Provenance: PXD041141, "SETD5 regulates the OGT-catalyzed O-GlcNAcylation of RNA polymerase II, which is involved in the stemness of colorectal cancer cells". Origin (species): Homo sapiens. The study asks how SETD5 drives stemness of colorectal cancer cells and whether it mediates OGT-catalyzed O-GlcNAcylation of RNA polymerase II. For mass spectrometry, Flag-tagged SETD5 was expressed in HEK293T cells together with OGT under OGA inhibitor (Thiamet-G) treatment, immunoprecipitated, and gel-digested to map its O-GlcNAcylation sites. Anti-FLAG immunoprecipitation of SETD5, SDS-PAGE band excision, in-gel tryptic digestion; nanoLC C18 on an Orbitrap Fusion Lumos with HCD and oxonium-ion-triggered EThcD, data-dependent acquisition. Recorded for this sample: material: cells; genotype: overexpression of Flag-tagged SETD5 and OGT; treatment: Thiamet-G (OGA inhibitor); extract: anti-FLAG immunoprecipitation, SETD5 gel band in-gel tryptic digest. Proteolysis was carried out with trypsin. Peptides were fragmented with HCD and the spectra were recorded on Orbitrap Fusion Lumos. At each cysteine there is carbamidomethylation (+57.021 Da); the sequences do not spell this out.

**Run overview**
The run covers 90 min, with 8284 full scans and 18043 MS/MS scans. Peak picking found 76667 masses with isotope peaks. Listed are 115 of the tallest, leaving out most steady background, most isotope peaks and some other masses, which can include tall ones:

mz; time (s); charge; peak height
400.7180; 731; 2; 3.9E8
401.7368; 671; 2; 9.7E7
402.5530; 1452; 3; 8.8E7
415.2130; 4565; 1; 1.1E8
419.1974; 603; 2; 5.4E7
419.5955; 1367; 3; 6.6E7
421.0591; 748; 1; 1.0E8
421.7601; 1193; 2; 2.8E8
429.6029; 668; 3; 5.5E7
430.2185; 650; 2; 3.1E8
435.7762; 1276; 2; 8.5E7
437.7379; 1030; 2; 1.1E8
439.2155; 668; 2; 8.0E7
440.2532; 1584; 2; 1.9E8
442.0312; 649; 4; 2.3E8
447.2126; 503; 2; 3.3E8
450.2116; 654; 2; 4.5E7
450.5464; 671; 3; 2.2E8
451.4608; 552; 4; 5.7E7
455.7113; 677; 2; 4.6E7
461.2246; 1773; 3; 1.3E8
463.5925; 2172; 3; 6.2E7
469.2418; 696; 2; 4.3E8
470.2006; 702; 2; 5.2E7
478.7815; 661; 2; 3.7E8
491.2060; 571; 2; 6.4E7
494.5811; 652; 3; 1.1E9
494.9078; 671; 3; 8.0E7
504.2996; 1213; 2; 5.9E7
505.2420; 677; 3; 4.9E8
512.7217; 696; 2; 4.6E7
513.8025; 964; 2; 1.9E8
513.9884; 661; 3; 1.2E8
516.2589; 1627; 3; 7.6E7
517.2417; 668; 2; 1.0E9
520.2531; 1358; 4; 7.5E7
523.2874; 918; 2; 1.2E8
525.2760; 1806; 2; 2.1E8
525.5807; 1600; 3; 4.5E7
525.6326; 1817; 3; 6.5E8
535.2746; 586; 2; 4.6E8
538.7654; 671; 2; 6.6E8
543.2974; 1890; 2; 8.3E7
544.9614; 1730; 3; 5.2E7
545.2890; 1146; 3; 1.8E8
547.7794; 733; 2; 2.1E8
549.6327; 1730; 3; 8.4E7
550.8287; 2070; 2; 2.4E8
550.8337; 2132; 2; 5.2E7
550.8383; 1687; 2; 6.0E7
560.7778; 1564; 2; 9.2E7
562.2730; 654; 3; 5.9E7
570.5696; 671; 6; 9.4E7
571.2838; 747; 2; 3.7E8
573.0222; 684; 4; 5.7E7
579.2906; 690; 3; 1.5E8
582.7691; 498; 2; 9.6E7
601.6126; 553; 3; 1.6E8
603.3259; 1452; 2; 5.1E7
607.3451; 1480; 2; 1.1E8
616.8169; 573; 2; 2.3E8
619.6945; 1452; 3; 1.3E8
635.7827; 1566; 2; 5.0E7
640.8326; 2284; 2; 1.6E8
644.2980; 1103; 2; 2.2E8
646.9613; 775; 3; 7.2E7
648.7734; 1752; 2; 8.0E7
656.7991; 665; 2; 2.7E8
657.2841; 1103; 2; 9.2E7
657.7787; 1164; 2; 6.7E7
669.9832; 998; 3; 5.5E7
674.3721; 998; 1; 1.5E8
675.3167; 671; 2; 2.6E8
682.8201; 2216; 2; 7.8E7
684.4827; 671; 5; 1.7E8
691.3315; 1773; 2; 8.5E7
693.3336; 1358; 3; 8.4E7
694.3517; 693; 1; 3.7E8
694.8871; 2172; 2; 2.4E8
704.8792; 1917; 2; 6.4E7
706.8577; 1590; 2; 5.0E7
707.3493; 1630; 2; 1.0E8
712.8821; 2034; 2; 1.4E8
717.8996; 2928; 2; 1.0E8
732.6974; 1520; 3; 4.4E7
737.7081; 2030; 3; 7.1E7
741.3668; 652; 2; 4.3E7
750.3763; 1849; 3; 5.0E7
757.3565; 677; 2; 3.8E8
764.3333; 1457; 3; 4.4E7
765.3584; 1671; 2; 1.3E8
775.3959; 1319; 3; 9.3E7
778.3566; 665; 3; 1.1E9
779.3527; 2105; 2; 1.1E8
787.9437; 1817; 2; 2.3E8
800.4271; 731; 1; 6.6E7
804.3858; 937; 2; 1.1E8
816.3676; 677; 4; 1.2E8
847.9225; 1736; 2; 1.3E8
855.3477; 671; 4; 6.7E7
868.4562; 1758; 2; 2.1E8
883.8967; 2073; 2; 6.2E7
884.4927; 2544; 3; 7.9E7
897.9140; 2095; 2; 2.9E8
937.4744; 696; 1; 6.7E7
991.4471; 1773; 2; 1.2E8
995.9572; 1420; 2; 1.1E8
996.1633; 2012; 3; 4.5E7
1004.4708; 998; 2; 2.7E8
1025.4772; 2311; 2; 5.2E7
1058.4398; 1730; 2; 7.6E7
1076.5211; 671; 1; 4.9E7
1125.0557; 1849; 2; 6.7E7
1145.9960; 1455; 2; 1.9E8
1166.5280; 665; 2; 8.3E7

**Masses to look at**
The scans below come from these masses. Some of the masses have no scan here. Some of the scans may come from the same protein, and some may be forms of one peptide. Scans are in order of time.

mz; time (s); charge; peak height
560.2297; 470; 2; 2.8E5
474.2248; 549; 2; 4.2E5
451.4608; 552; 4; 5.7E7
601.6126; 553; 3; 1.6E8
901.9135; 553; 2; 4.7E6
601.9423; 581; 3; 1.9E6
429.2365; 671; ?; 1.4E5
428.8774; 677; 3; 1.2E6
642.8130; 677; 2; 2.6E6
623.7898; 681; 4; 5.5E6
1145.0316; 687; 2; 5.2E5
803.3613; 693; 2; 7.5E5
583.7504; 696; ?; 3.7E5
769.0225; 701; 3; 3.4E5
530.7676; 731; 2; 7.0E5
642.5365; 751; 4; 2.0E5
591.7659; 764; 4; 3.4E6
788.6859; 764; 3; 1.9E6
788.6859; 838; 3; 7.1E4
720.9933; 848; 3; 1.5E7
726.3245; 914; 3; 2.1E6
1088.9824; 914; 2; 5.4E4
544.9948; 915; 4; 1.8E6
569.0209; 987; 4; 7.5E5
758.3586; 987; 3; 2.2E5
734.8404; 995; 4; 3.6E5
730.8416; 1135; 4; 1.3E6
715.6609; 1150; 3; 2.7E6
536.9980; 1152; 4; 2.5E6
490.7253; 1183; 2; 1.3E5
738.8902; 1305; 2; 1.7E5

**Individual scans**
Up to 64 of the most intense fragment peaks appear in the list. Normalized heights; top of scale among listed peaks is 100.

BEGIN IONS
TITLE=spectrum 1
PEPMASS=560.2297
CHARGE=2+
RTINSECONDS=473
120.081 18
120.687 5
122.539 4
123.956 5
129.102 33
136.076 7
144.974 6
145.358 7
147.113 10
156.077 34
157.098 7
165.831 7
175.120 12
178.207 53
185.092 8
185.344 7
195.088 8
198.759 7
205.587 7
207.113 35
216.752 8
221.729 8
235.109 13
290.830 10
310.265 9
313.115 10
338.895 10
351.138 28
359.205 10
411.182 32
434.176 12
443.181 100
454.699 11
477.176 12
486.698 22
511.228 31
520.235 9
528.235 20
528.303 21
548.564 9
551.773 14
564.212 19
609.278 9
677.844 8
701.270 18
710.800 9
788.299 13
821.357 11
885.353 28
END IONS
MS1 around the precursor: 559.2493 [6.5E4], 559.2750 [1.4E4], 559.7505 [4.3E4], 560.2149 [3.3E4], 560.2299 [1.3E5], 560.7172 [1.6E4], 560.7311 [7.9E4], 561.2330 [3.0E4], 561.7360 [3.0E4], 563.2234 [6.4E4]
Rank 1: FSPSHSSM(ox)SH
Match confidence: near certain, 99%
Source protein: Histone-lysine N-methyltransferase SETD5 (SETD5, Q9C0A6)
Fragment ions: 120.081 -> F immonium; 156.077 -> y1; 157.098 -> SP-CO internal; 185.092 -> SP internal; 207.113 -> a2; 235.109 -> b2; 351.138 -> y6++; 411.182 -> y8-CH4SO++; 434.176 -> y8-H2O++; 443.181 -> y8++; 454.699 -> y9-CH4SO++; 477.176 -> y4; 486.698 -> y9++; 528.235 -> precursor-CH4SO++; 564.212 -> y5; 701.270 -> y6; 788.299 -> y7; 821.357 -> y8-CH4SO; 885.353 -> y8

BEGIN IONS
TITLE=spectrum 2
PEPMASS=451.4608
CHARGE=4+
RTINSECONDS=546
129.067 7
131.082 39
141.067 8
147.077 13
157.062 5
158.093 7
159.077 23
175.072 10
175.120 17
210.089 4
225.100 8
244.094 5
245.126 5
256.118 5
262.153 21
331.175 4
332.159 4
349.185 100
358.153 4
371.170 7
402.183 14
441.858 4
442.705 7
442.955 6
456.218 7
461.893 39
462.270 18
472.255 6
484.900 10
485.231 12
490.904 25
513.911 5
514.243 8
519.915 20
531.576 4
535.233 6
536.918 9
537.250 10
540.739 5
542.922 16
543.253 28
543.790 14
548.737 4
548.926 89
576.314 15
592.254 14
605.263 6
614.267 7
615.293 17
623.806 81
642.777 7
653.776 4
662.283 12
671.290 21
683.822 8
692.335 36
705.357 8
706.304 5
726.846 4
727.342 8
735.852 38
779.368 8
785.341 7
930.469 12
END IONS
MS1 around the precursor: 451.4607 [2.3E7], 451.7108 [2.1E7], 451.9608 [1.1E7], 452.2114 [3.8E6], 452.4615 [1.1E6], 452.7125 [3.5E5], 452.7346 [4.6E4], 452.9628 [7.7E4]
Rank 1: GTSSSHCRPQENISSR
Match confidence: near certain, 99%
Source protein: Histone-lysine N-methyltransferase SETD5 (SETD5, Q9C0A6)
Fragment ions: 131.082 -> a2; 141.067 -> b2-H2O; 147.077 -> SS-CO internal; 157.062 -> SS-H2O internal; 158.093 -> y1-NH3; 159.077 -> b2; 175.072 -> SS internal; 175.120 -> y1; 225.100 -> SH internal; 244.094 -> EN internal; 245.126 -> y2-NH3; 262.153 -> y2; 331.175 -> y3-H2O; 332.159 -> y3-NH3; 349.185 -> y3; 461.893 -> y11+++; 462.270 -> y4; 490.904 -> y12+++; 519.915 -> y13+++; 540.739 -> b10-H2O++; 543.790 -> y9++; 548.926 -> y14+++; 576.314 -> y5; 605.263 -> b11-H2O++; 614.267 -> b11++; 615.293 -> y10-NH3++; 623.806 -> y10++; 662.283 -> b12-H2O++; 671.290 -> b12++; 683.822 -> y11-NH3++; 692.335 -> y11++; 705.357 -> y6; 726.846 -> y12-H2O++; 727.342 -> y12-NH3++; 735.852 -> y12++; 779.368 -> y13++; 930.469 -> y8

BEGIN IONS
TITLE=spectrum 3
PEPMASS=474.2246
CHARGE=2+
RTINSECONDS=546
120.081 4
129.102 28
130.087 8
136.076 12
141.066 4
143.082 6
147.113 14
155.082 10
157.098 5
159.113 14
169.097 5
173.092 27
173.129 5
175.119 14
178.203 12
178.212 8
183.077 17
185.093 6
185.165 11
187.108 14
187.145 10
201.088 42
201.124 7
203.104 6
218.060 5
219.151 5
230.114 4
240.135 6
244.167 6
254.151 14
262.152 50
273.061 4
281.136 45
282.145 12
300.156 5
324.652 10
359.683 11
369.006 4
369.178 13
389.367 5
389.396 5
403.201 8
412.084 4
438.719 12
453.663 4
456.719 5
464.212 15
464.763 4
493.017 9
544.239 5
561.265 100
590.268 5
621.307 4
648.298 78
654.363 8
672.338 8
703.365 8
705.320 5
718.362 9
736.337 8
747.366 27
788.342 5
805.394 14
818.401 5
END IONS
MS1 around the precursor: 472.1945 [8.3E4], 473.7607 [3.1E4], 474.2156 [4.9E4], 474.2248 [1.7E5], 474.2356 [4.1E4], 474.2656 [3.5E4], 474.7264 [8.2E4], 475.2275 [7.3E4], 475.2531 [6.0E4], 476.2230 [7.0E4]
Rank 1: EAVSPSDSR
Match confidence: near certain, 99%
Source protein: Histone-lysine N-methyltransferase SETD5 (SETD5, Q9C0A6)
Fragment ions: 157.098 -> SP-CO internal; 159.113 -> VS-CO internal; 169.097 -> VS-H2O internal; 173.092 -> a2; 175.119 -> y1; 183.077 -> b2-H2O; 185.093 -> SP internal; 187.108 -> VS internal; 201.088 -> b2; 262.152 -> y2; 281.136 -> y5++; 282.145 -> b3-H2O; 300.156 -> b3; 324.652 -> y6++; 369.178 -> b4-H2O; 464.212 -> y4; 544.239 -> y5-NH3; 561.265 -> y5; 648.298 -> y6; 747.366 -> y7; 818.401 -> y8

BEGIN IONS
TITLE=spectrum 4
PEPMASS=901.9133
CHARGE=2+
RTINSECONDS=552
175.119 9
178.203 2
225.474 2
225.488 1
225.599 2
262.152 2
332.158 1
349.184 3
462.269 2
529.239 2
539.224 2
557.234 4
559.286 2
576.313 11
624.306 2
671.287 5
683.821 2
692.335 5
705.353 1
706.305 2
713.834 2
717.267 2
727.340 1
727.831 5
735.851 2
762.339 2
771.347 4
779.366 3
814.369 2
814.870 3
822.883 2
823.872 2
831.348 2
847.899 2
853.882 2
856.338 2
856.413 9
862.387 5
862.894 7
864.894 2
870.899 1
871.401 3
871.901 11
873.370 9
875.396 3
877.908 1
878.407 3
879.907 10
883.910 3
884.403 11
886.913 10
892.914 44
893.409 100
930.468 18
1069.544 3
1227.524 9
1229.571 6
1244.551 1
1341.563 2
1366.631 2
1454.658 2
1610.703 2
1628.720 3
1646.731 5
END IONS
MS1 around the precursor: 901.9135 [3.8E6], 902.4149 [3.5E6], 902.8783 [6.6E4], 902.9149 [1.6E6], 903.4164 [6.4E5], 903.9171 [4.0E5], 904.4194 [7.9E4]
Same neutral mass as scan 2, at another charge and at about the same time. Shared peaks include that scan's y3, y4, y5, y6, y8, y11++, y12++ and y13++.
Rank 1: GTSSSHCRPQENISSR
Match confidence: near certain, 99%
Source protein: Histone-lysine N-methyltransferase SETD5 (SETD5, Q9C0A6)
Fragment ions: 175.119 -> y1; 262.152 -> y2; 332.158 -> y3-NH3; 349.184 -> y3; 462.269 -> y4; 529.239 -> a6; 539.224 -> b6-H2O; 557.234 -> b6; 559.286 -> y5-NH3; 576.313 -> y5; 671.287 -> b12++; 683.821 -> y11-NH3++; 692.335 -> y11++; 705.353 -> y6; 717.267 -> b7; 727.340 -> y12-NH3++; 727.831 -> b13++; 735.851 -> y12++; 762.339 -> b14-H2O++; 771.347 -> b14++; 779.366 -> y13++; 814.369 -> y14-NH3++; 814.870 -> b15++; 822.883 -> y14++; 856.338 -> b8-NH3; 864.894 -> y15-NH3++; 873.370 -> b8; 892.914 -> precursor-H2O++; 893.409 -> precursor-NH3++; 930.468 -> y8; 1069.544 -> y9-NH3; 1227.524 -> b11; 1229.571 -> y10-NH3; 1341.563 -> b12; 1366.631 -> y11-NH3; 1454.658 -> b13; 1610.703 -> b15-H2O; 1628.720 -> b15

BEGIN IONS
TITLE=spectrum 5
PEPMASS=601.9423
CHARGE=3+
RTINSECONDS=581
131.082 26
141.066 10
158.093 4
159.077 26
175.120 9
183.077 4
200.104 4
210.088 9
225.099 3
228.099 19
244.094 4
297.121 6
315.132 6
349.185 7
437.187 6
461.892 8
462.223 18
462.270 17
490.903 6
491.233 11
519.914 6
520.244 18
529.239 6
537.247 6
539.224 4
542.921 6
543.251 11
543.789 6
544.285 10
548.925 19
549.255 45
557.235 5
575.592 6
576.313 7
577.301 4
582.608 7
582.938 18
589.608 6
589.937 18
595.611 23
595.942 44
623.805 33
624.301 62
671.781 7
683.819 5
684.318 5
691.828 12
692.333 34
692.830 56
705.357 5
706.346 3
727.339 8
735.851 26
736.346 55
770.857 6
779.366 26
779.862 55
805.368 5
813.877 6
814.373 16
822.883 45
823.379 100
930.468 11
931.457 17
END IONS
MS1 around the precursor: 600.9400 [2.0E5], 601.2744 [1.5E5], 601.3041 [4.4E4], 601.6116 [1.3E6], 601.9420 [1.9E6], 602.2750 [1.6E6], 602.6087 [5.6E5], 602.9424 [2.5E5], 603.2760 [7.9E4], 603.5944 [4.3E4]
Against scan 2, this peptide measures about 0.99 Da heavier. Recurring here: that scan's b2, y1, y3 and y4. Shifted by that mass, divided by the ion's charge: scan 2's b12++ to 671.781, y5 to 577.301, y6 to 706.346, y8 to 931.457, y9++ to 544.285.
Rank 1: GTSSSHCRPQEN(deam)ISSR
Match confidence: likely, 70%
Runners-up: GTSSSHCRPQ(deam)ENISSR [long shot, 30%]
Source protein: Histone-lysine N-methyltransferase SETD5 (SETD5, Q9C0A6)
Fragment ions (best match): 131.082 -> a2; 141.066 -> b2-H2O; 158.093 -> y1-NH3; 159.077 -> b2; 175.120 -> y1; 225.099 -> SH internal; 228.099 -> b3-H2O; 315.132 -> b4-H2O; 349.185 -> y3; 437.187 -> b8++; 462.270 -> y4; 520.244 -> y13+++; 529.239 -> a6; 539.224 -> b6-H2O; 544.285 -> y9++; 549.255 -> y14+++; 557.235 -> b6; 577.301 -> y5; 582.938 -> y15+++; 595.942 -> precursor-H2O+++; 624.301 -> y10++; 671.781 -> b12++; 683.819 -> y11-H2O++; 684.318 -> y11-NH3++; 692.830 -> y11++; 706.346 -> y6; 727.339 -> y12-H2O++; 736.346 -> y12++; 770.857 -> y13-H2O++; 779.862 -> y13++; 814.373 -> y14-H2O++; 823.379 -> y14++; 931.457 -> y8

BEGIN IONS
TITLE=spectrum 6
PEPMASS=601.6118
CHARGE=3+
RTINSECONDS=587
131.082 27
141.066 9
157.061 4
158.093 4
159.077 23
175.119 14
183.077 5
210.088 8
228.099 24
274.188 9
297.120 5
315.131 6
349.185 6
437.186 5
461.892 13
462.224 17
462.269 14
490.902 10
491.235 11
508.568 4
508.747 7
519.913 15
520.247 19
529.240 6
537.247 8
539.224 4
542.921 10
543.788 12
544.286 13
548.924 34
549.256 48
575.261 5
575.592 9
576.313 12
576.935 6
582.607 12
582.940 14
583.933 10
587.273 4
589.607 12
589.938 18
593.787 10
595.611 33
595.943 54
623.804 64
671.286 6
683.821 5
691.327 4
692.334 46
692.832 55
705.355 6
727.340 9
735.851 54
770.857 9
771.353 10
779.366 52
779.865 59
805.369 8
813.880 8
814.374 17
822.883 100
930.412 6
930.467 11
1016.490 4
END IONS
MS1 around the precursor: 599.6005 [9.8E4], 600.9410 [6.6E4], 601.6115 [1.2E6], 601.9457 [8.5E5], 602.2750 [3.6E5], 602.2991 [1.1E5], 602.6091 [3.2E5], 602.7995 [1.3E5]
Same neutral mass as scan 2, at another charge. The peaks in common include that scan's y8, y9++, y10++, y11++, y12++, y13++, y13+++ and y14+++.
Rank 1: GTSSSHCRPQENISSR
Match confidence: near certain, 99%
Source protein: Histone-lysine N-methyltransferase SETD5 (SETD5, Q9C0A6)
Fragment ions: 131.082 -> a2; 141.066 -> b2-H2O; 158.093 -> y1-NH3; 159.077 -> b2; 175.119 -> y1; 228.099 -> b3-H2O; 315.131 -> b4-H2O; 349.185 -> y3; 437.186 -> b8++; 462.269 -> y4; 519.913 -> y13+++; 520.247 -> y13+++ isotope; 539.224 -> b6-H2O; 543.788 -> y9++; 544.286 -> y9++ isotope; 548.924 -> y14+++; 549.256 -> y14+++ isotope; 576.313 -> y5; 582.607 -> y15+++; 582.940 -> y15+++ isotope; 595.611 -> precursor-H2O+++; 595.943 -> precursor-NH3+++; 623.804 -> y10++; 671.286 -> b12++; 683.821 -> y11-NH3++; 692.334 -> y11++; 692.832 -> y11++ isotope; 705.355 -> y6; 727.340 -> y12-NH3++; 735.851 -> y12++; 770.857 -> y13-NH3++; 771.353 -> b14++; 779.366 -> y13++; 779.865 -> y13++ isotope; 813.880 -> y14-H2O++; 814.374 -> y14-NH3++; 822.883 -> y14++; 930.467 -> y8

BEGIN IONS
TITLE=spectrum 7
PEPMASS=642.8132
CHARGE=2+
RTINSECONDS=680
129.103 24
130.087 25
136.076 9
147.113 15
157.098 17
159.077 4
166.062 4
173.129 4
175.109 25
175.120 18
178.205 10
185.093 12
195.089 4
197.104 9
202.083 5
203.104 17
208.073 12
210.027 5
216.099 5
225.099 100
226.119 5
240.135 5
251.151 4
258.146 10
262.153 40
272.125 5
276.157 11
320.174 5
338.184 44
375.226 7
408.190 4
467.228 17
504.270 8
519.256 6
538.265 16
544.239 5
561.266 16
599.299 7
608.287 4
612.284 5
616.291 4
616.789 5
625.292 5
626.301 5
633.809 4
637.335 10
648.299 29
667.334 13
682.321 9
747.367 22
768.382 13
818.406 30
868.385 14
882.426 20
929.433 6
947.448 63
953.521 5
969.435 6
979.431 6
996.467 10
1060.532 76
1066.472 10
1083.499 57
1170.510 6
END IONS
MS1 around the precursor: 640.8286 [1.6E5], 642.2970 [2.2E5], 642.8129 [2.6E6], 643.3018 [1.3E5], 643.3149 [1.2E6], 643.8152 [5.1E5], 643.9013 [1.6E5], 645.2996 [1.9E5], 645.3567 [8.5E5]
Compared with scan 3, this peptide measures about 337.18 Da heavier. The peaks in common include scan 3's y1, y2, y5, y6, y7 and y8. Shifted by that mass: that scan's b2 to 538.265 (b5 here), b3 to 637.335 (b6 here).
Rank 1: SHLEAVSPSDSR
Match confidence: near certain, 99%
Source protein: Histone-lysine N-methyltransferase SETD5 (SETD5, Q9C0A6)
Fragment ions: 157.098 -> SP-CO internal; 175.120 -> y1; 185.093 -> SP internal; 197.104 -> a2; 225.099 -> b2; 240.135 -> AVS-H2O internal; 251.151 -> HL internal; 258.146 -> AVS internal; 262.153 -> y2; 272.125 -> SPS internal; 320.174 -> b3-H2O; 338.184 -> b3; 467.228 -> b4; 538.265 -> b5; 544.239 -> y5-NH3; 561.266 -> y5; 599.299 -> y11++; 633.809 -> precursor-H2O++; 637.335 -> b6; 648.299 -> y6; 747.367 -> y7; 818.406 -> y8; 929.433 -> y9-H2O; 947.448 -> y9; 1060.532 -> y10

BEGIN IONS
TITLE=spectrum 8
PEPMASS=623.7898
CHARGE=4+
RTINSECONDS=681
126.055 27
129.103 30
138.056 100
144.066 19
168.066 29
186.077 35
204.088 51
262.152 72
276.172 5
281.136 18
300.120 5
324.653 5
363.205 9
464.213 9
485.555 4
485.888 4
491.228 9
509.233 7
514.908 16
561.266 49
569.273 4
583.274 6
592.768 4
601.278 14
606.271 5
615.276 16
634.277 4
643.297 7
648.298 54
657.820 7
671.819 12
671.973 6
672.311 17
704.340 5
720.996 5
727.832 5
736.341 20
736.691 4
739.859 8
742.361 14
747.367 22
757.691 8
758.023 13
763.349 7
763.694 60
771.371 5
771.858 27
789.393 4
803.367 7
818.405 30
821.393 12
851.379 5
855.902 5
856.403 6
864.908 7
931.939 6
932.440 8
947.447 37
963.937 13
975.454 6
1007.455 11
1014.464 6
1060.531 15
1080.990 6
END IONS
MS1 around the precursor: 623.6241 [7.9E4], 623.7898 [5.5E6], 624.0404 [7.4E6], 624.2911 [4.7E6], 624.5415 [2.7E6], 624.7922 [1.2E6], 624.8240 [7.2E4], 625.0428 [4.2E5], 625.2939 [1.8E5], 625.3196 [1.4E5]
Rank 1: KFSPSHSSM(ox)SHLEAVSPSDSR and O-linked sugar of composition HexNAc1 (+203.079 Da), position not fixed by the fragments
Match confidence: very likely, 90%
Source protein: Histone-lysine N-methyltransferase SETD5 (SETD5, Q9C0A6)
Fragment ions: 138.056 -> HexNAc fragment oxonium; 144.066 -> HexNAc fragment oxonium; 168.066 -> HexNAc-2H2O oxonium; 186.077 -> HexNAc-H2O oxonium; 204.088 -> HexNAc oxonium; 262.152 -> y2; 276.172 -> b2; 281.136 -> y5++; 300.120 -> PSD internal; 324.653 -> y6++; 363.205 -> b3; 464.213 -> y4; 491.228 -> b13+++; 514.908 -> b14+++; 561.266 -> y5; 606.271 -> b11-H2O++; 615.276 -> b11++; 648.298 -> y6; 671.819 -> b12++; 671.973 -> y19+++; 720.996 -> y20+++; 727.832 -> b13-NH3++; 736.341 -> b13++; 747.367 -> y7; 763.349 -> b14-NH3++; 763.694 -> Y0+++; 771.371 -> y15-CH4SO++; 771.858 -> b14++; 803.367 -> y15++; 818.405 -> y8; 821.393 -> b15++; 855.902 -> b16-H2O++; 856.403 -> b16-NH3++; 864.908 -> b16++; 931.939 -> y18-CH4SO++; 932.440 -> y18-CH4SO++ isotope; 947.447 -> y9; 963.937 -> y18++; 975.454 -> y19-CH4SO++; 1007.455 -> y19++; 1014.464 -> b19++; 1060.531 -> y10; 1080.990 -> y20++

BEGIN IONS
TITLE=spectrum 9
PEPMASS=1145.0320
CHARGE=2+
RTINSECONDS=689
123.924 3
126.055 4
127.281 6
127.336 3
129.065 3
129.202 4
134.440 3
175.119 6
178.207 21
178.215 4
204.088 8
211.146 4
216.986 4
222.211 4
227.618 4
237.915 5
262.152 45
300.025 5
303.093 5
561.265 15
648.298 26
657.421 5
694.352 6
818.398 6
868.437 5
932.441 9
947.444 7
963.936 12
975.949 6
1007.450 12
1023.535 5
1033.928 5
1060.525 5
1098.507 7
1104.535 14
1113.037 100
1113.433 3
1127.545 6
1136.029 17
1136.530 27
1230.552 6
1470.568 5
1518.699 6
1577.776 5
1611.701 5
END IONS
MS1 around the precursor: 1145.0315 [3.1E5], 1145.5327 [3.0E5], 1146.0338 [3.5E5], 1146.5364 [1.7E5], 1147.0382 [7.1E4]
Relative to scan 7, the neutral mass is about 1004.44 Da heavier. Shared peaks include scan 7's y1, y2, y5, y6, y8, y9 and y10.
Rank 1: KFSPSHSSM(ox)SHLEAVSPSDSR
Match confidence: near certain, 99%
Source protein: Histone-lysine N-methyltransferase SETD5 (SETD5, Q9C0A6)
Fragment ions: 175.119 -> y1; 262.152 -> y2; 561.265 -> y5; 648.298 -> y6; 818.398 -> y8; 947.444 -> y9; 963.936 -> y18++; 1007.450 -> y19++; 1060.525 -> y10; 1113.037 -> precursor-CH4SO++; 1136.029 -> precursor-H2O++; 1136.530 -> precursor-NH3++; 1518.699 -> y14; 1577.776 -> b15-CH4SO

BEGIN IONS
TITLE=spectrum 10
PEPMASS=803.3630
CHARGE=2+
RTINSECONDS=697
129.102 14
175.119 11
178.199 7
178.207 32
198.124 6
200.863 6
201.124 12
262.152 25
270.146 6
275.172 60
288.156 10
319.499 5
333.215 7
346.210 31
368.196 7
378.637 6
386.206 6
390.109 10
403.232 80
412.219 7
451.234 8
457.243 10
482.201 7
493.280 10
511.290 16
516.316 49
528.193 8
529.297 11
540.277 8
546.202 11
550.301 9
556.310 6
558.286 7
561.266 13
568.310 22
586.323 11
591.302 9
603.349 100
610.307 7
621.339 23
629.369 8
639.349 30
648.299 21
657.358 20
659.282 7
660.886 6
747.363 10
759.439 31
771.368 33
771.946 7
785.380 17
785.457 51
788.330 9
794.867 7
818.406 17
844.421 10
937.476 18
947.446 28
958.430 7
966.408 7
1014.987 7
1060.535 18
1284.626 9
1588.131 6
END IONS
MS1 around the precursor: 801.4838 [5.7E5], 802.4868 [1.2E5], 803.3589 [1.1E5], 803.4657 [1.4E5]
Relative to scan 9, this peptide measures about 683.34 Da lighter. Shared peaks include scan 9's y1, y2, y5, y6, y8, y9 and y10.
Rank 1: SSM(ox)SHLEAVSPSDSR
Match confidence: near certain, 98%
Source protein: Histone-lysine N-methyltransferase SETD5 (SETD5, Q9C0A6)
Fragment ions: 175.119 -> y1; 262.152 -> y2; 482.201 -> b5-CH4SO; 528.193 -> b5-H2O; 546.202 -> b5; 561.266 -> y5; 648.299 -> y6; 659.282 -> b6; 747.363 -> y7; 771.368 -> precursor-CH4SO++; 788.330 -> b7; 818.406 -> y8; 947.446 -> y9; 958.430 -> b9; 1060.535 -> y10; 1284.626 -> y12

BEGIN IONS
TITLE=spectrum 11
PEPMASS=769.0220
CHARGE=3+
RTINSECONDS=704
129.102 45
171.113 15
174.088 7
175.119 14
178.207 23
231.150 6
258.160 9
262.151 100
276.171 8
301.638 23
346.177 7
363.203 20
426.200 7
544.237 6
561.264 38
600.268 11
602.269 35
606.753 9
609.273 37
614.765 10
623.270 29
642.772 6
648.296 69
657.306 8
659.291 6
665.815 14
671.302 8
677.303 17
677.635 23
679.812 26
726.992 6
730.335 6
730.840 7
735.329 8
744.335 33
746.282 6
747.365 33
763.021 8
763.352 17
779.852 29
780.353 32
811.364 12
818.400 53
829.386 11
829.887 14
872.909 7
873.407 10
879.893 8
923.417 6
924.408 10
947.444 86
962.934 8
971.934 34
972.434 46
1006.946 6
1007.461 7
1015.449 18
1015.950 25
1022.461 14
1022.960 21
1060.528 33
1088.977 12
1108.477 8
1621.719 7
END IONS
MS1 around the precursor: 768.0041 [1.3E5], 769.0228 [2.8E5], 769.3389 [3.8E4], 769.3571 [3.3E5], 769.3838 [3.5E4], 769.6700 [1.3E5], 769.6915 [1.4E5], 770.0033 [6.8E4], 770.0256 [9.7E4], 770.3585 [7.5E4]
Against scan 9, this peptide measures about 15.99 Da heavier. Recurring here: that scan's y1, y2, y5, y6, y8, y9 and y10. Moved by the same mass, divided by the ion's charge: scan 9's y18++ to 971.934, y19++ to 1015.449.
Rank 1: KFSPSHSSM(diox)SHLEAVSPSDSR
Match confidence: very likely, 85%
Source protein: Histone-lysine N-methyltransferase SETD5 (SETD5, Q9C0A6)
Fragment ions: 171.113 -> AV internal; 175.119 -> y1; 258.160 -> b2-H2O; 262.151 -> y2; 276.171 -> b2; 346.177 -> b3-NH3; 363.203 -> b3; 544.237 -> y5-NH3; 561.264 -> y5; 623.270 -> b11++; 648.296 -> y6; 671.302 -> b12-NH3++; 677.303 -> y19+++; 677.635 -> y19+++ isotope; 679.812 -> b12++; 730.335 -> y7-NH3; 735.329 -> b13-H2O++; 744.335 -> b13++; 747.365 -> y7; 763.021 -> precursor-H2O+++; 763.352 -> precursor-NH3+++; 779.852 -> b14++; 780.353 -> b14++ isotope; 811.364 -> y15++; 818.400 -> y8; 829.386 -> b15++; 829.887 -> b15++ isotope; 872.909 -> b16++; 873.407 -> b16++ isotope; 879.893 -> y16++; 947.444 -> y9; 962.934 -> y18-H2O++; 971.934 -> y18++; 972.434 -> y18++ isotope; 1015.449 -> y19++; 1015.950 -> y19++ isotope; 1022.461 -> b19++; 1022.960 -> b19++ isotope; 1060.528 -> y10; 1088.977 -> y20++; 1108.477 -> b10; 1621.719 -> y15

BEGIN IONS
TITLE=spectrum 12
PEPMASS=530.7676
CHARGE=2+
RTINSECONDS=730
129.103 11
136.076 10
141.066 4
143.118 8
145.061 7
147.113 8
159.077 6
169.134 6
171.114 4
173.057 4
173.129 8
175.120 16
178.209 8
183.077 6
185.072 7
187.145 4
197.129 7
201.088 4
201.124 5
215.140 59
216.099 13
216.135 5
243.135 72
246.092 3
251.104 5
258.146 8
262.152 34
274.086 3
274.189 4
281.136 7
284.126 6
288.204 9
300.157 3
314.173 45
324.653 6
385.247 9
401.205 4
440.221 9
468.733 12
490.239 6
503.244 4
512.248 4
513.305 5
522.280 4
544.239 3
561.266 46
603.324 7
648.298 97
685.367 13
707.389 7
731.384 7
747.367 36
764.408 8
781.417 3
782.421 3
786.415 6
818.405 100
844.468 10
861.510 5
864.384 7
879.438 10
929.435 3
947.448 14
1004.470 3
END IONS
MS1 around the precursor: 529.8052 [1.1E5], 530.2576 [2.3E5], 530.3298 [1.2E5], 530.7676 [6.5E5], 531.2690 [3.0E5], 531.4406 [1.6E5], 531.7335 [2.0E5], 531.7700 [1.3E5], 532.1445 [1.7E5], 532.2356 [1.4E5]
Relative to scan 3, the neutral mass is about 113.09 Da heavier. Shared peaks include that scan's y1, y2, y5, y5++, y6, y6++, y7 and y8. Shifted by that mass: scan 3's b2 to 314.173 (b3 here).
Rank 1: LEAVSPSDSR
Match confidence: near certain, 99%
Source protein: Histone-lysine N-methyltransferase SETD5 (SETD5, Q9C0A6)
Fragment ions: 143.118 -> AV-CO internal; 171.114 -> AV internal; 175.120 -> y1; 183.077 -> EA-H2O internal; 201.088 -> EA internal; 215.140 -> a2; 243.135 -> b2; 258.146 -> AVS internal; 262.152 -> y2; 281.136 -> y5++; 300.157 -> EAV internal; 314.173 -> b3; 324.653 -> y6++; 544.239 -> y5-NH3; 561.266 -> y5; 648.298 -> y6; 747.367 -> y7; 818.405 -> y8; 929.435 -> y9-H2O; 947.448 -> y9

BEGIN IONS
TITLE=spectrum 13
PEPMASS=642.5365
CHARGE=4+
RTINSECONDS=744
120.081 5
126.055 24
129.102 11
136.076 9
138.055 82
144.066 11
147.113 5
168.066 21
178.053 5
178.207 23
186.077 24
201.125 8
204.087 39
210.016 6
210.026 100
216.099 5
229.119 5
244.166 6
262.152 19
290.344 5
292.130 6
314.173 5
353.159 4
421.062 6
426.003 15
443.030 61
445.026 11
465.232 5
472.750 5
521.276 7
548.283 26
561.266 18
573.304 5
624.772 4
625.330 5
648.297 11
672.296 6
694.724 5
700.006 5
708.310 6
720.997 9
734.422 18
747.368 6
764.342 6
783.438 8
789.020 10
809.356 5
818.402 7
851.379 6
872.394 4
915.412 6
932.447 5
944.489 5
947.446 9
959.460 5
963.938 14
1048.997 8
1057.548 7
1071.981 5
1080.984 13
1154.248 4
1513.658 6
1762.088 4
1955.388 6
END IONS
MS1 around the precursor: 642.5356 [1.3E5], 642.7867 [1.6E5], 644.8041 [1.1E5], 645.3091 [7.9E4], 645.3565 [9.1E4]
Rank 1: FSPSHSSM(ox)SHLEAVSPSDSR plus O-linked sugar of composition HexNAc2 (+406.159 Da), site not determined
Match confidence: very likely, 90%
Source protein: Histone-lysine N-methyltransferase SETD5 (SETD5, Q9C0A6)
Fragment ions: 120.081 -> F immonium; 138.055 -> HexNAc fragment oxonium; 144.066 -> HexNAc fragment oxonium; 168.066 -> HexNAc-2H2O oxonium; 186.077 -> HexNAc-H2O oxonium; 204.087 -> HexNAc oxonium; 262.152 -> y2; 314.173 -> LEA internal; 561.266 -> y5; 648.297 -> y6; 672.296 -> b12++; 720.997 -> Y0+++; 747.368 -> y7; 818.402 -> y8; 915.412 -> y17++; 947.446 -> y9; 963.938 -> y18++; 1080.984 -> Y0++

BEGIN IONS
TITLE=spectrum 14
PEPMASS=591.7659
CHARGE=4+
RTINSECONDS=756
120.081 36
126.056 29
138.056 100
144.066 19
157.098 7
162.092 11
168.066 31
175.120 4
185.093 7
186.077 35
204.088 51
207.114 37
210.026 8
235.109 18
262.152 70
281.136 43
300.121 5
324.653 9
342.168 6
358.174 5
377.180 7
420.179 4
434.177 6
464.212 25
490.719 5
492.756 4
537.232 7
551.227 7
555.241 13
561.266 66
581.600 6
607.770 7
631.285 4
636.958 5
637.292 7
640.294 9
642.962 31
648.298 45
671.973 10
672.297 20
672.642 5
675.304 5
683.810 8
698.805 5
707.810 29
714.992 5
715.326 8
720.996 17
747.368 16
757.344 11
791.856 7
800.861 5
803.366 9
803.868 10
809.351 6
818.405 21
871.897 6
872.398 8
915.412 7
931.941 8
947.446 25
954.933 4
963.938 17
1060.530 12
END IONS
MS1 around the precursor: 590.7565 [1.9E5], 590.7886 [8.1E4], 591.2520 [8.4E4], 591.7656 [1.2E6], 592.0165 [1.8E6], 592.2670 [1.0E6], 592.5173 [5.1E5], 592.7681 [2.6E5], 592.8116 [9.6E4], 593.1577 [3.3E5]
Rank 1: FSPSHSSM(ox)SHLEAVSPSDSR + O-linked sugar of composition HexNAc1 (+203.079 Da) (site open)
Match confidence: very likely, 90%
Source protein: Histone-lysine N-methyltransferase SETD5 (SETD5, Q9C0A6)
Fragment ions: 120.081 -> F immonium; 138.056 -> HexNAc fragment oxonium; 144.066 -> HexNAc fragment oxonium; 157.098 -> SP-CO internal; 168.066 -> HexNAc-2H2O oxonium; 175.120 -> y1; 185.093 -> SP internal; 186.077 -> HexNAc-H2O oxonium; 204.088 -> HexNAc oxonium; 207.114 -> a2; 235.109 -> b2; 262.152 -> y2; 281.136 -> y5++; 300.121 -> PSD internal; 324.653 -> y6++; 377.180 -> y3; 464.212 -> y4; 551.227 -> b10++; 561.266 -> y5; 581.600 -> y16+++; 607.770 -> b11++; 642.962 -> y18+++; 648.298 -> y6; 671.973 -> y19+++; 672.297 -> b12++; 698.805 -> b13-H2O++; 707.810 -> b13++; 720.996 -> Y0+++; 747.368 -> y7; 757.344 -> b14++; 791.856 -> b15-H2O++; 800.861 -> b15++; 803.366 -> y15++; 803.868 -> y15++ isotope; 818.405 -> y8; 871.897 -> y16++; 872.398 -> y16++ isotope; 915.412 -> y17++; 931.941 -> y18-CH4SO++; 947.446 -> y9; 954.933 -> y18-H2O++; 963.938 -> y18++; 1060.530 -> y10

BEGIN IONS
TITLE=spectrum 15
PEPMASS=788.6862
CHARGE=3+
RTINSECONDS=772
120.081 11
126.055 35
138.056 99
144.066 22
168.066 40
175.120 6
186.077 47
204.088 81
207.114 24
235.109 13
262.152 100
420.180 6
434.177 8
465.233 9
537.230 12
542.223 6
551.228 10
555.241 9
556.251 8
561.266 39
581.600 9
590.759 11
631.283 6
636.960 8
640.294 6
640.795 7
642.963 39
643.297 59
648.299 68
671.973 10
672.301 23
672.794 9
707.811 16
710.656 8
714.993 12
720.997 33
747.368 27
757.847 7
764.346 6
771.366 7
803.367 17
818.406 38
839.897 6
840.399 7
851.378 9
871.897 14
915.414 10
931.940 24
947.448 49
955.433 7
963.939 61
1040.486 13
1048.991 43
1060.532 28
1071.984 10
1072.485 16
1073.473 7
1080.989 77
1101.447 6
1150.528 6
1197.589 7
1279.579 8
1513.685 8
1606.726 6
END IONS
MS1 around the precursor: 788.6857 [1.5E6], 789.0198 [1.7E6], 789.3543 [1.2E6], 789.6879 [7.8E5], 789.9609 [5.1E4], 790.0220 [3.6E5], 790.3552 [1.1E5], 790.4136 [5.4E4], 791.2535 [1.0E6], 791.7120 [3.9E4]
Rank 1: FSPSHSSM(ox)SHLEAVSPSDSR, carrying O-linked sugar of composition HexNAc1 (+203.079 Da) at an undetermined site
Match confidence: very likely, 90%
Source protein: Histone-lysine N-methyltransferase SETD5 (SETD5, Q9C0A6)
Fragment ions: 120.081 -> F immonium; 138.056 -> HexNAc fragment oxonium; 144.066 -> HexNAc fragment oxonium; 168.066 -> HexNAc-2H2O oxonium; 175.120 -> y1; 186.077 -> HexNAc-H2O oxonium; 204.088 -> HexNAc oxonium; 207.114 -> a2; 235.109 -> b2; 262.152 -> y2; 542.223 -> b10-H2O++; 551.228 -> b10++; 556.251 -> b5; 561.266 -> y5; 642.963 -> y18+++; 643.297 -> y18+++ isotope; 648.299 -> y6; 671.973 -> y19+++; 707.811 -> b13++; 720.997 -> Y0+++; 747.368 -> y7; 771.366 -> y15-CH4SO++; 803.367 -> y15++; 818.406 -> y8; 839.897 -> y16-CH4SO++; 840.399 -> y16-CH4SO++ isotope; 871.897 -> y16++; 915.414 -> y17++; 931.940 -> y18-CH4SO++; 947.448 -> y9; 955.433 -> y18-NH3++; 963.939 -> y18++; 1060.532 -> y10; 1080.989 -> Y0++; 1101.447 -> b10; 1150.528 -> b11-CH4SO; 1197.589 -> y11; 1279.579 -> b12-CH4SO; 1513.685 -> b14

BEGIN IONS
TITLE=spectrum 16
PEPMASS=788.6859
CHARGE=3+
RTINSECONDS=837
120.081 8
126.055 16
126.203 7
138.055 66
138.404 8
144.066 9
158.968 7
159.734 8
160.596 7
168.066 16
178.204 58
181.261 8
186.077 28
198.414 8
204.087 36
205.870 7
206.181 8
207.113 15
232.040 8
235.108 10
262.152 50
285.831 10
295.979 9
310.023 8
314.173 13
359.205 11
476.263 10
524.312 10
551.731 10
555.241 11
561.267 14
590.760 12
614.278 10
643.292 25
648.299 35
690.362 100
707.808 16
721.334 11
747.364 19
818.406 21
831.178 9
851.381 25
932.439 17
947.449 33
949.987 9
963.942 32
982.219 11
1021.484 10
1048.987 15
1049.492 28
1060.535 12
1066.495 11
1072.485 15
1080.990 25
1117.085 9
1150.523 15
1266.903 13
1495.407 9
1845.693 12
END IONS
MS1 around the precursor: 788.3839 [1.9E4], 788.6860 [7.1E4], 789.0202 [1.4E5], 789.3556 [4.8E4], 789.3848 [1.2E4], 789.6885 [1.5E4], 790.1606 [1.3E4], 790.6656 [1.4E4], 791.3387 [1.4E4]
Rank 1: FSPSHSSM(ox)SHLEAVSPSDSR plus O-linked sugar of composition HexNAc1 (+203.079 Da), site not determined
Match confidence: very likely, 90%
Source protein: Histone-lysine N-methyltransferase SETD5 (SETD5, Q9C0A6)
Fragment ions: 120.081 -> F immonium; 138.055 -> HexNAc fragment oxonium; 144.066 -> HexNAc fragment oxonium; 168.066 -> HexNAc-2H2O oxonium; 186.077 -> HexNAc-H2O oxonium; 204.087 -> HexNAc oxonium; 207.113 -> a2; 235.108 -> b2; 262.152 -> y2; 314.173 -> LEA internal; 561.267 -> y5; 643.292 -> b6; 648.299 -> y6; 707.808 -> b13++; 747.364 -> y7; 818.406 -> y8; 947.449 -> y9; 963.942 -> y18++; 1060.535 -> y10; 1080.990 -> Y0++

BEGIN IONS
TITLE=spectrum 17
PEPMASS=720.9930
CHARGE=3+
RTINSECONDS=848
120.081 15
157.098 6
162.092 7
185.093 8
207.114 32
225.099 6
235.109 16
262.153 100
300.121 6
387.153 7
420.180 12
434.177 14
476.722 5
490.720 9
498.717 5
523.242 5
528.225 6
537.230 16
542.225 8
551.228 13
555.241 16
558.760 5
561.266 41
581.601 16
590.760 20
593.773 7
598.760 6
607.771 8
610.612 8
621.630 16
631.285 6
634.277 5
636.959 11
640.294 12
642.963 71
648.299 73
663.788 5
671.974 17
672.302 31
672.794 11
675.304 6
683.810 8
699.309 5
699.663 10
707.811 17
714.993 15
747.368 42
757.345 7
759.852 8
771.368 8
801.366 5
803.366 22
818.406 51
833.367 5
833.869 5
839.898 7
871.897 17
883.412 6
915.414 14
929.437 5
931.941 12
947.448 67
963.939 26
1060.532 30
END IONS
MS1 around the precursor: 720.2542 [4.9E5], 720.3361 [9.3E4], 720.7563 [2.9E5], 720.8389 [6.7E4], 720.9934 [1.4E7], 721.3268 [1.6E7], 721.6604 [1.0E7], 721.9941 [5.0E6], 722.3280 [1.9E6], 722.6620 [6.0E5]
Compared with scan 9, this peptide measures about 128.09 Da lighter. The peaks in common include scan 9's y2, y5, y6, y8, y9, y10 and y18++.
Rank 1: FSPSHSSM(ox)SHLEAVSPSDSR
Match confidence: near certain, 99%
Source protein: Histone-lysine N-methyltransferase SETD5 (SETD5, Q9C0A6)
Fragment ions: 120.081 -> F immonium; 157.098 -> SP-CO internal; 185.093 -> SP internal; 207.114 -> a2; 225.099 -> SH internal; 235.109 -> b2; 262.153 -> y2; 300.121 -> PSD internal; 387.153 -> SPSD internal; 542.225 -> b10-H2O++; 551.228 -> b10++; 561.266 -> y5; 598.760 -> b11-H2O++; 607.771 -> b11++; 610.612 -> y17+++; 642.963 -> y18+++; 648.299 -> y6; 671.974 -> y19+++; 699.663 -> precursor-CH4SO+++; 707.811 -> b13++; 714.993 -> precursor-H2O+++; 747.368 -> y7; 757.345 -> b14++; 759.852 -> y14++; 771.368 -> y15-CH4SO++; 803.366 -> y15++; 818.406 -> y8; 839.898 -> y16-CH4SO++; 871.897 -> y16++; 883.412 -> y17-CH4SO++; 915.414 -> y17++; 929.437 -> y9-H2O; 931.941 -> y18-CH4SO++; 947.448 -> y9; 963.939 -> y18++; 1060.532 -> y10

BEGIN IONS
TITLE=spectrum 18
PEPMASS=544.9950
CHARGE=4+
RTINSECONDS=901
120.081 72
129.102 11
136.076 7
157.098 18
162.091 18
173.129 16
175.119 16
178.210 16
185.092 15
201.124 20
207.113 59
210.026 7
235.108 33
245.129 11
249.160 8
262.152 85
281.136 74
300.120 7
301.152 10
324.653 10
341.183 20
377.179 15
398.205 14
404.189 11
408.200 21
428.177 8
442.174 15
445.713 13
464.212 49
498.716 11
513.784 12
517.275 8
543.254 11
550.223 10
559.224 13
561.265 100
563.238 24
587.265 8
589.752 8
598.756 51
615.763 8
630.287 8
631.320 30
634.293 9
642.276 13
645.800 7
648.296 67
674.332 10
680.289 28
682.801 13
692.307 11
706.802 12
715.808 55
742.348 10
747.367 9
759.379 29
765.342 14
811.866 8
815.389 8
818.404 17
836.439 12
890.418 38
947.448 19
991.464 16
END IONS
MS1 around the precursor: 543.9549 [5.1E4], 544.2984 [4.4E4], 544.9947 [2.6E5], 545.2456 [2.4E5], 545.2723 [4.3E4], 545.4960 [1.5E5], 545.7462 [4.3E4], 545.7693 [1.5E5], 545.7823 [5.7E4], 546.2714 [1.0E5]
Rank 1: FSPSHSSM(ox)SH(ox)LEAVSPSDSR
Match confidence: long shot, 30%
Runners-up: FSPSH(ox)SSM(ox)SHLEAVSPSDSR [long shot, 30%]; FSP(ox)SHSSM(ox)SHLEAVSPSDSR [long shot, 5%]
Source protein: Histone-lysine N-methyltransferase SETD5 (SETD5, Q9C0A6), if the peptide is right
Fragment ions (best match): 120.081 -> F immonium; 157.098 -> SP-CO internal; 175.119 -> y1; 185.092 -> SP internal; 207.113 -> a2; 235.108 -> b2; 245.129 -> y2-NH3; 262.152 -> y2; 281.136 -> y5++; 300.120 -> PSD internal; 324.653 -> y6++; 377.179 -> y3; 464.212 -> y4; 543.254 -> y5-H2O; 550.223 -> b10-H2O++; 559.224 -> b10++; 561.265 -> y5; 615.763 -> b11++; 630.287 -> y6-H2O; 648.296 -> y6; 680.289 -> b12++; 706.802 -> b13-H2O++; 715.808 -> b13++; 747.367 -> y7; 765.342 -> b14++; 818.404 -> y8; 947.448 -> y9

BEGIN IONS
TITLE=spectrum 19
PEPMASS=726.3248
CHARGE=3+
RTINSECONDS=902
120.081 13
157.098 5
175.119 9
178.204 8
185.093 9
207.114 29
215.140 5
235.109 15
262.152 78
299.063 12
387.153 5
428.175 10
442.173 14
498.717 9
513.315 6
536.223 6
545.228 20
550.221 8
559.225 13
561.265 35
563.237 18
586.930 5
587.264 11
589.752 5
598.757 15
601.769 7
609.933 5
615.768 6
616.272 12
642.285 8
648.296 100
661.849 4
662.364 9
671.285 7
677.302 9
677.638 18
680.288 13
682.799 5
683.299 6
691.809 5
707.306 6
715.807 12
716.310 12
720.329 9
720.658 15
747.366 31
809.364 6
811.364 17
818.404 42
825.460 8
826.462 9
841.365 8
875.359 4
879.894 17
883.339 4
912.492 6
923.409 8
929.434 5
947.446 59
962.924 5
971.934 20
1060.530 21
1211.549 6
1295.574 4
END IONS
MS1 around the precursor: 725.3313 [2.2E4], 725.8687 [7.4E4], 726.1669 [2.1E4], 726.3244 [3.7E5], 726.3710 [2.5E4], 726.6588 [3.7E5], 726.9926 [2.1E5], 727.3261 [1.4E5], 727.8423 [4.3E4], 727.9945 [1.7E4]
Relative to scan 11, the neutral mass is about 128.09 Da lighter. The peaks in common include that scan's y7, y8, y9, y10, y15++, y16++, y18++ and y19+++. Shifted by that mass, divided by the ion's charge: that scan's b3 to 235.109 (b2 here), b11++ to 559.225 (b10++ here), b12++ to 615.768 (b11++ here), b13++ to 680.288 (b12++ here), b14++ to 715.807 (b13++ here).
Rank 1: FSPSHSSM(diox)SHLEAVSPSDSR
Match confidence: very likely, 85%
Source protein: Histone-lysine N-methyltransferase SETD5 (SETD5, Q9C0A6)
Fragment ions: 120.081 -> F immonium; 157.098 -> SP-CO internal; 175.119 -> y1; 185.093 -> SP internal; 207.114 -> a2; 235.109 -> b2; 262.152 -> y2; 387.153 -> SPSD internal; 550.221 -> b10-H2O++; 559.225 -> b10++; 561.265 -> y5; 615.768 -> b11++; 648.296 -> y6; 671.285 -> b12-H2O++; 677.302 -> y19+++; 677.638 -> y19+++ isotope; 680.288 -> b12++; 715.807 -> b13++; 716.310 -> b13++ isotope; 720.329 -> precursor-H2O+++; 720.658 -> precursor-H2O+++ isotope; 747.366 -> y7; 811.364 -> y15++; 818.404 -> y8; 879.894 -> y16++; 923.409 -> y17++; 929.434 -> y9-H2O; 947.446 -> y9; 962.924 -> y18-H2O++; 971.934 -> y18++; 1060.530 -> y10

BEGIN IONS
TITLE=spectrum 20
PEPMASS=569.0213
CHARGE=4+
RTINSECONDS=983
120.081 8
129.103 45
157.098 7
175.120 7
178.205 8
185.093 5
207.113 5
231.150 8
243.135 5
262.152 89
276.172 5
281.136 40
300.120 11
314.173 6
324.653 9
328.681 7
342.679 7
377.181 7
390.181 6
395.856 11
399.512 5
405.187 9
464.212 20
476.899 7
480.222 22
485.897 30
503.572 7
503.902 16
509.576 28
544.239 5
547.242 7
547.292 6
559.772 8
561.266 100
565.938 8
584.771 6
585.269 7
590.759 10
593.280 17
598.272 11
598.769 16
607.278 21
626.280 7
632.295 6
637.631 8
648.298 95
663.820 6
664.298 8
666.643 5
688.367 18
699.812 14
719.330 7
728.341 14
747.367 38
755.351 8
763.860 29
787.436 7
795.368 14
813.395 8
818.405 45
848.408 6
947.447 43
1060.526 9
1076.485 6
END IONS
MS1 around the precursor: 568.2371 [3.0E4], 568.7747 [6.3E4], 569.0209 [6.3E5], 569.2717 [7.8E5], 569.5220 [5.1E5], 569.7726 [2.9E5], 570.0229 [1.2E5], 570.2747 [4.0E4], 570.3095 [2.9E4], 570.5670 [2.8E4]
Against scan 9, the neutral mass is about 15.99 Da lighter. Shared peaks include scan 9's y1, y2, y5, y6, y8, y9 and y10.
Rank 1: KFSPSHSSMSHLEAVSPSDSR
Match confidence: near certain, 99%
Source protein: Histone-lysine N-methyltransferase SETD5 (SETD5, Q9C0A6)
Fragment ions: 120.081 -> F immonium; 157.098 -> SP-CO internal; 175.120 -> y1; 185.093 -> SP internal; 243.135 -> LE internal; 262.152 -> y2; 276.172 -> b2; 281.136 -> y5++; 300.120 -> PSD internal; 314.173 -> LEA internal; 324.653 -> y6++; 342.679 -> b6++; 377.181 -> y3; 405.187 -> b11+++; 464.212 -> y4; 485.897 -> b13+++; 509.576 -> b14+++; 544.239 -> y5-NH3; 547.292 -> b5; 561.266 -> y5; 598.272 -> b11-H2O++; 598.769 -> b11-NH3++; 607.278 -> b11++; 637.631 -> y18+++; 648.298 -> y6; 663.820 -> b12++; 666.643 -> y19+++; 719.330 -> b13-H2O++; 728.341 -> b13++; 747.367 -> y7; 755.351 -> b14-NH3++; 763.860 -> b14++; 795.368 -> y15++; 813.395 -> b15++; 818.405 -> y8; 947.447 -> y9; 1060.526 -> y10; 1076.485 -> b10

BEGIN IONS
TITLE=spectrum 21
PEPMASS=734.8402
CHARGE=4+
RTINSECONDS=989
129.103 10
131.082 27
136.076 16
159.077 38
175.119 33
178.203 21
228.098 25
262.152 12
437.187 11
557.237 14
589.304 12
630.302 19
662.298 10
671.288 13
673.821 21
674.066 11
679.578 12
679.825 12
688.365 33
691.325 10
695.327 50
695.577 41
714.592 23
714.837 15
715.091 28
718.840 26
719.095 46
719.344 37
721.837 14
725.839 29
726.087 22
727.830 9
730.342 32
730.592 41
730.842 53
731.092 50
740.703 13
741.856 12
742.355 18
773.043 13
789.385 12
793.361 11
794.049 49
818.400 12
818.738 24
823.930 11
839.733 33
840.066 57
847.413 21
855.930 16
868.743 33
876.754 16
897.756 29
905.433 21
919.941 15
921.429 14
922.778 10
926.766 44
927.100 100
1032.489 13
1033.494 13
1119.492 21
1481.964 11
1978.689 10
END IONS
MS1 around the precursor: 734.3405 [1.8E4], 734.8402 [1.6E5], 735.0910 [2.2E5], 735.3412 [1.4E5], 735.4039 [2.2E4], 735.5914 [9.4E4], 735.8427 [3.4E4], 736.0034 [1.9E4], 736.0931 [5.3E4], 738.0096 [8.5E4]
Against scan 2, the neutral mass is about 1133.52 Da heavier. Shared peaks include scan 2's b2, b12++ and y1. Shifted by that mass, divided by the ion's charge: that scan's y11+++ to 839.733 (y20+++ here), y12+++ to 868.743 (y21+++ here), y13+++ to 897.756 (y22+++ here), y14+++ to 926.766 (y23+++ here).
Rank 1: GTSSSHCRPQENISSRW(diox)M(ox)VPTSVER
Match confidence: likely, 80%
Source protein: Histone-lysine N-methyltransferase SETD5 (SETD5, Q9C0A6), if the peptide is right
Fragment ions: 131.082 -> a2; 159.077 -> b2; 175.119 -> y1; 228.098 -> b3-H2O; 437.187 -> b8++; 557.237 -> b6; 671.288 -> b12++; 688.365 -> y6; 695.327 -> y23++++; 695.577 -> y23++++ isotope; 718.840 -> precursor-CH4SO++++; 719.095 -> precursor-CH4SO++++ isotope; 719.344 -> precursor-CH4SO++++ 2nd isotope; 727.830 -> b13++; 730.342 -> precursor-H2O++++; 730.592 -> precursor-NH3++++; 730.842 -> precursor-NH3++++ isotope; 731.092 -> precursor-NH3++++ 2nd isotope; 740.703 -> y18+++; 741.856 -> y12++; 742.355 -> y12++ isotope; 789.385 -> y13-H2O++; 794.049 -> y19+++; 839.733 -> y20+++; 840.066 -> y20+++ isotope; 868.743 -> y21+++; 897.756 -> y22+++; 919.941 -> y15++; 921.429 -> b24+++; 926.766 -> y23+++; 927.100 -> y23+++ isotope; 1032.489 -> y17++

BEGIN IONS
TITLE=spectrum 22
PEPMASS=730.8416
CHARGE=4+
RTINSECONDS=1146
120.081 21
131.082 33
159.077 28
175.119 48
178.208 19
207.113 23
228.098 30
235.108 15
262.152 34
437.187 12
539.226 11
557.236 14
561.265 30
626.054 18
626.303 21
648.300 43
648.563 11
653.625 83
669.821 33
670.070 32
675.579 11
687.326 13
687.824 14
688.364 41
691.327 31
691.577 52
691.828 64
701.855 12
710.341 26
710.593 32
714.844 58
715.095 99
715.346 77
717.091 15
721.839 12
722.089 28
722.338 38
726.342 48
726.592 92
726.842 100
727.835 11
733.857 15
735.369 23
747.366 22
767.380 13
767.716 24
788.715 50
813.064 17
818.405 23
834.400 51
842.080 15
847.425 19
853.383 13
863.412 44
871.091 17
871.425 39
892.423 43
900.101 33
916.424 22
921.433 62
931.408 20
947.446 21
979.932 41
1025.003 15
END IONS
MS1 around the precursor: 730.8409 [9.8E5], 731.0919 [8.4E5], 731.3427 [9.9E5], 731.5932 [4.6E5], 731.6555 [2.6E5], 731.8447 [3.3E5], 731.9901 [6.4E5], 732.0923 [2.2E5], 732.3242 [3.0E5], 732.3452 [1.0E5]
Rank 1: GTSSSHCRPQENISSRWM(diox)VPTSVER
Match confidence: long shot, 25%
Runners-up: GTSSSHCRPQENISSRW(diox)MVPTSVER [long shot, 15%]
Source protein: Histone-lysine N-methyltransferase SETD5 (SETD5, Q9C0A6), if the peptide is right
Fragment ions (best match): 131.082 -> a2; 159.077 -> b2; 175.119 -> y1; 228.098 -> b3-H2O; 437.187 -> b8++; 539.226 -> b6-H2O; 557.236 -> b6; 688.364 -> y6; 691.327 -> y23++++; 691.577 -> y23++++ isotope; 691.828 -> y23++++ 2nd isotope; 726.342 -> precursor-H2O++++; 726.592 -> precursor-NH3++++; 726.842 -> precursor-NH3++++ isotope; 727.835 -> b13++; 733.857 -> y12++; 735.369 -> y18+++; 788.715 -> y19+++; 834.400 -> y20+++; 847.425 -> y14++; 863.412 -> y21+++; 892.423 -> y22+++; 921.433 -> y23+++

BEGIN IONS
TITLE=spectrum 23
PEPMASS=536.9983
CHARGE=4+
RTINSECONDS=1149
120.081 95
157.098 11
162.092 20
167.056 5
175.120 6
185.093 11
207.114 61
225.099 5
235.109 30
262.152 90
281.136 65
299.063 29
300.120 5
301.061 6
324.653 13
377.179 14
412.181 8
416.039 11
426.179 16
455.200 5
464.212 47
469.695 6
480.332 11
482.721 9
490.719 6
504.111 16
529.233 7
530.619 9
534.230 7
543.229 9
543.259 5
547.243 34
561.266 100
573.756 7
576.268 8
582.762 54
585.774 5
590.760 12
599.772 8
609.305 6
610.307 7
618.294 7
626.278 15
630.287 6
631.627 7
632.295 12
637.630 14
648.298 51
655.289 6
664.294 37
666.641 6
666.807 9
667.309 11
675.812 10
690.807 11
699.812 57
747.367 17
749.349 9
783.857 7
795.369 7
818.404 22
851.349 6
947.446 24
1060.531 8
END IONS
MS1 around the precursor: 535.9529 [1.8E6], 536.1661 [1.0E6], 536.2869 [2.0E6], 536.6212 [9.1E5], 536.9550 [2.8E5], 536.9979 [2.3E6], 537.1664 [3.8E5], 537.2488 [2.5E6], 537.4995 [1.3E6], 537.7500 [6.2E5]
Against scan 17, the neutral mass is about 15.99 Da lighter. Recurring here: that scan's b2, y2, y5, y6, y7, y8, y9 and y10. Shifted by that mass, divided by the ion's charge: scan 17's b10++ to 543.229, b11++ to 599.772, b13++ to 699.812, b14++ to 749.349, y15++ to 795.369.
Rank 1: FSPSHSSMSHLEAVSPSDSR
Match confidence: near certain, 99%
Source protein: Histone-lysine N-methyltransferase SETD5 (SETD5, Q9C0A6)
Fragment ions: 120.081 -> F immonium; 157.098 -> SP-CO internal; 175.120 -> y1; 185.093 -> SP internal; 207.114 -> a2; 225.099 -> SH internal; 235.109 -> b2; 262.152 -> y2; 281.136 -> y5++; 300.120 -> PSD internal; 324.653 -> y6++; 377.179 -> y3; 464.212 -> y4; 534.230 -> b10-H2O++; 543.229 -> b10++; 543.259 -> y5-H2O; 561.266 -> y5; 576.268 -> y16+++; 599.772 -> b11++; 630.287 -> y6-H2O; 637.630 -> y18+++; 648.298 -> y6; 655.289 -> b12-H2O++; 664.294 -> b12++; 666.641 -> y19+++; 690.807 -> b13-H2O++; 699.812 -> b13++; 747.367 -> y7; 749.349 -> b14++; 783.857 -> b15-H2O++; 795.369 -> y15++; 818.404 -> y8; 947.446 -> y9; 1060.531 -> y10

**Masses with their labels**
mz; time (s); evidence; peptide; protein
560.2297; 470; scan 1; FSPSHSSM(ox)SH; SETD5
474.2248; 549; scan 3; EAVSPSDSR; SETD5
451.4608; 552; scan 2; GTSSSHCRPQENISSR; SETD5
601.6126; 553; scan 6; GTSSSHCRPQENISSR; SETD5
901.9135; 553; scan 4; GTSSSHCRPQENISSR; SETD5
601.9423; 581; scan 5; GTSSSHCRPQEN(deam)ISSR (site uncertain); SETD5
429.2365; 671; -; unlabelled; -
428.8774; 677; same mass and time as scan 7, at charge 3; SHLEAVSPSDSR; SETD5
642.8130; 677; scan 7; SHLEAVSPSDSR; SETD5
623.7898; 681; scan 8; KFSPSHSSM(ox)SHLEAVSPSDSR with O-linked sugar of composition HexNAc1 (+203.079 Da); the site is not settled; SETD5
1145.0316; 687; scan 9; KFSPSHSSM(ox)SHLEAVSPSDSR; SETD5
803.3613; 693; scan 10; SSM(ox)SHLEAVSPSDSR; SETD5
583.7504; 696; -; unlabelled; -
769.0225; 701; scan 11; KFSPSHSSM(diox)SHLEAVSPSDSR; SETD5
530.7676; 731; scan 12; LEAVSPSDSR; SETD5
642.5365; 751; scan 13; FSPSHSSM(ox)SHLEAVSPSDSR with O-linked sugar of composition HexNAc2 (+406.159 Da) (unlocalised); SETD5
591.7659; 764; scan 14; FSPSHSSM(ox)SHLEAVSPSDSR + O-linked sugar of composition HexNAc1 (+203.079 Da) (site open); SETD5
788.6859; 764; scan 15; FSPSHSSM(ox)SHLEAVSPSDSR + O-linked sugar of composition HexNAc1 (+203.079 Da) (site open); SETD5
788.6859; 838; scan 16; FSPSHSSM(ox)SHLEAVSPSDSR plus O-linked sugar of composition HexNAc1 (+203.079 Da), site not determined; SETD5
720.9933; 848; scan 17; FSPSHSSM(ox)SHLEAVSPSDSR; SETD5
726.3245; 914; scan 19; FSPSHSSM(diox)SHLEAVSPSDSR; SETD5
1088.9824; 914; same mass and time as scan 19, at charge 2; FSPSHSSM(diox)SHLEAVSPSDSR; SETD5
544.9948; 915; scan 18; FSPSHSSM(ox)SH(ox)LEAVSPSDSR (only a guess); SETD5, if the peptide is right
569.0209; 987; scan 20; KFSPSHSSMSHLEAVSPSDSR; SETD5
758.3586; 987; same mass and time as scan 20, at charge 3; KFSPSHSSMSHLEAVSPSDSR; SETD5
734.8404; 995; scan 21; GTSSSHCRPQENISSRW(diox)M(ox)VPTSVER (uncertain); SETD5, if the peptide is right
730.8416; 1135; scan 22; GTSSSHCRPQENISSRWM(diox)VPTSVER (only a guess); SETD5, if the peptide is right
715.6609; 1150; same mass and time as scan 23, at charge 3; FSPSHSSMSHLEAVSPSDSR; SETD5
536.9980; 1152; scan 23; FSPSHSSMSHLEAVSPSDSR; SETD5
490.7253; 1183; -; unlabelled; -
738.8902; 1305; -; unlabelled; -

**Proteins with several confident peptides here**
- Scans 1, 2, 3, 4, 5, 6, 7, 8, 9, 10, 11, 12, 13, 14, 15, 16, 17, 19, 20 and 23: 8 peptides of Histone-lysine N-methyltransferase SETD5 (SETD5, Q9C0A6). These scans cover residues 1129-1165 of its 1442 residues. Scans 18, 21 and 22 may belong here too.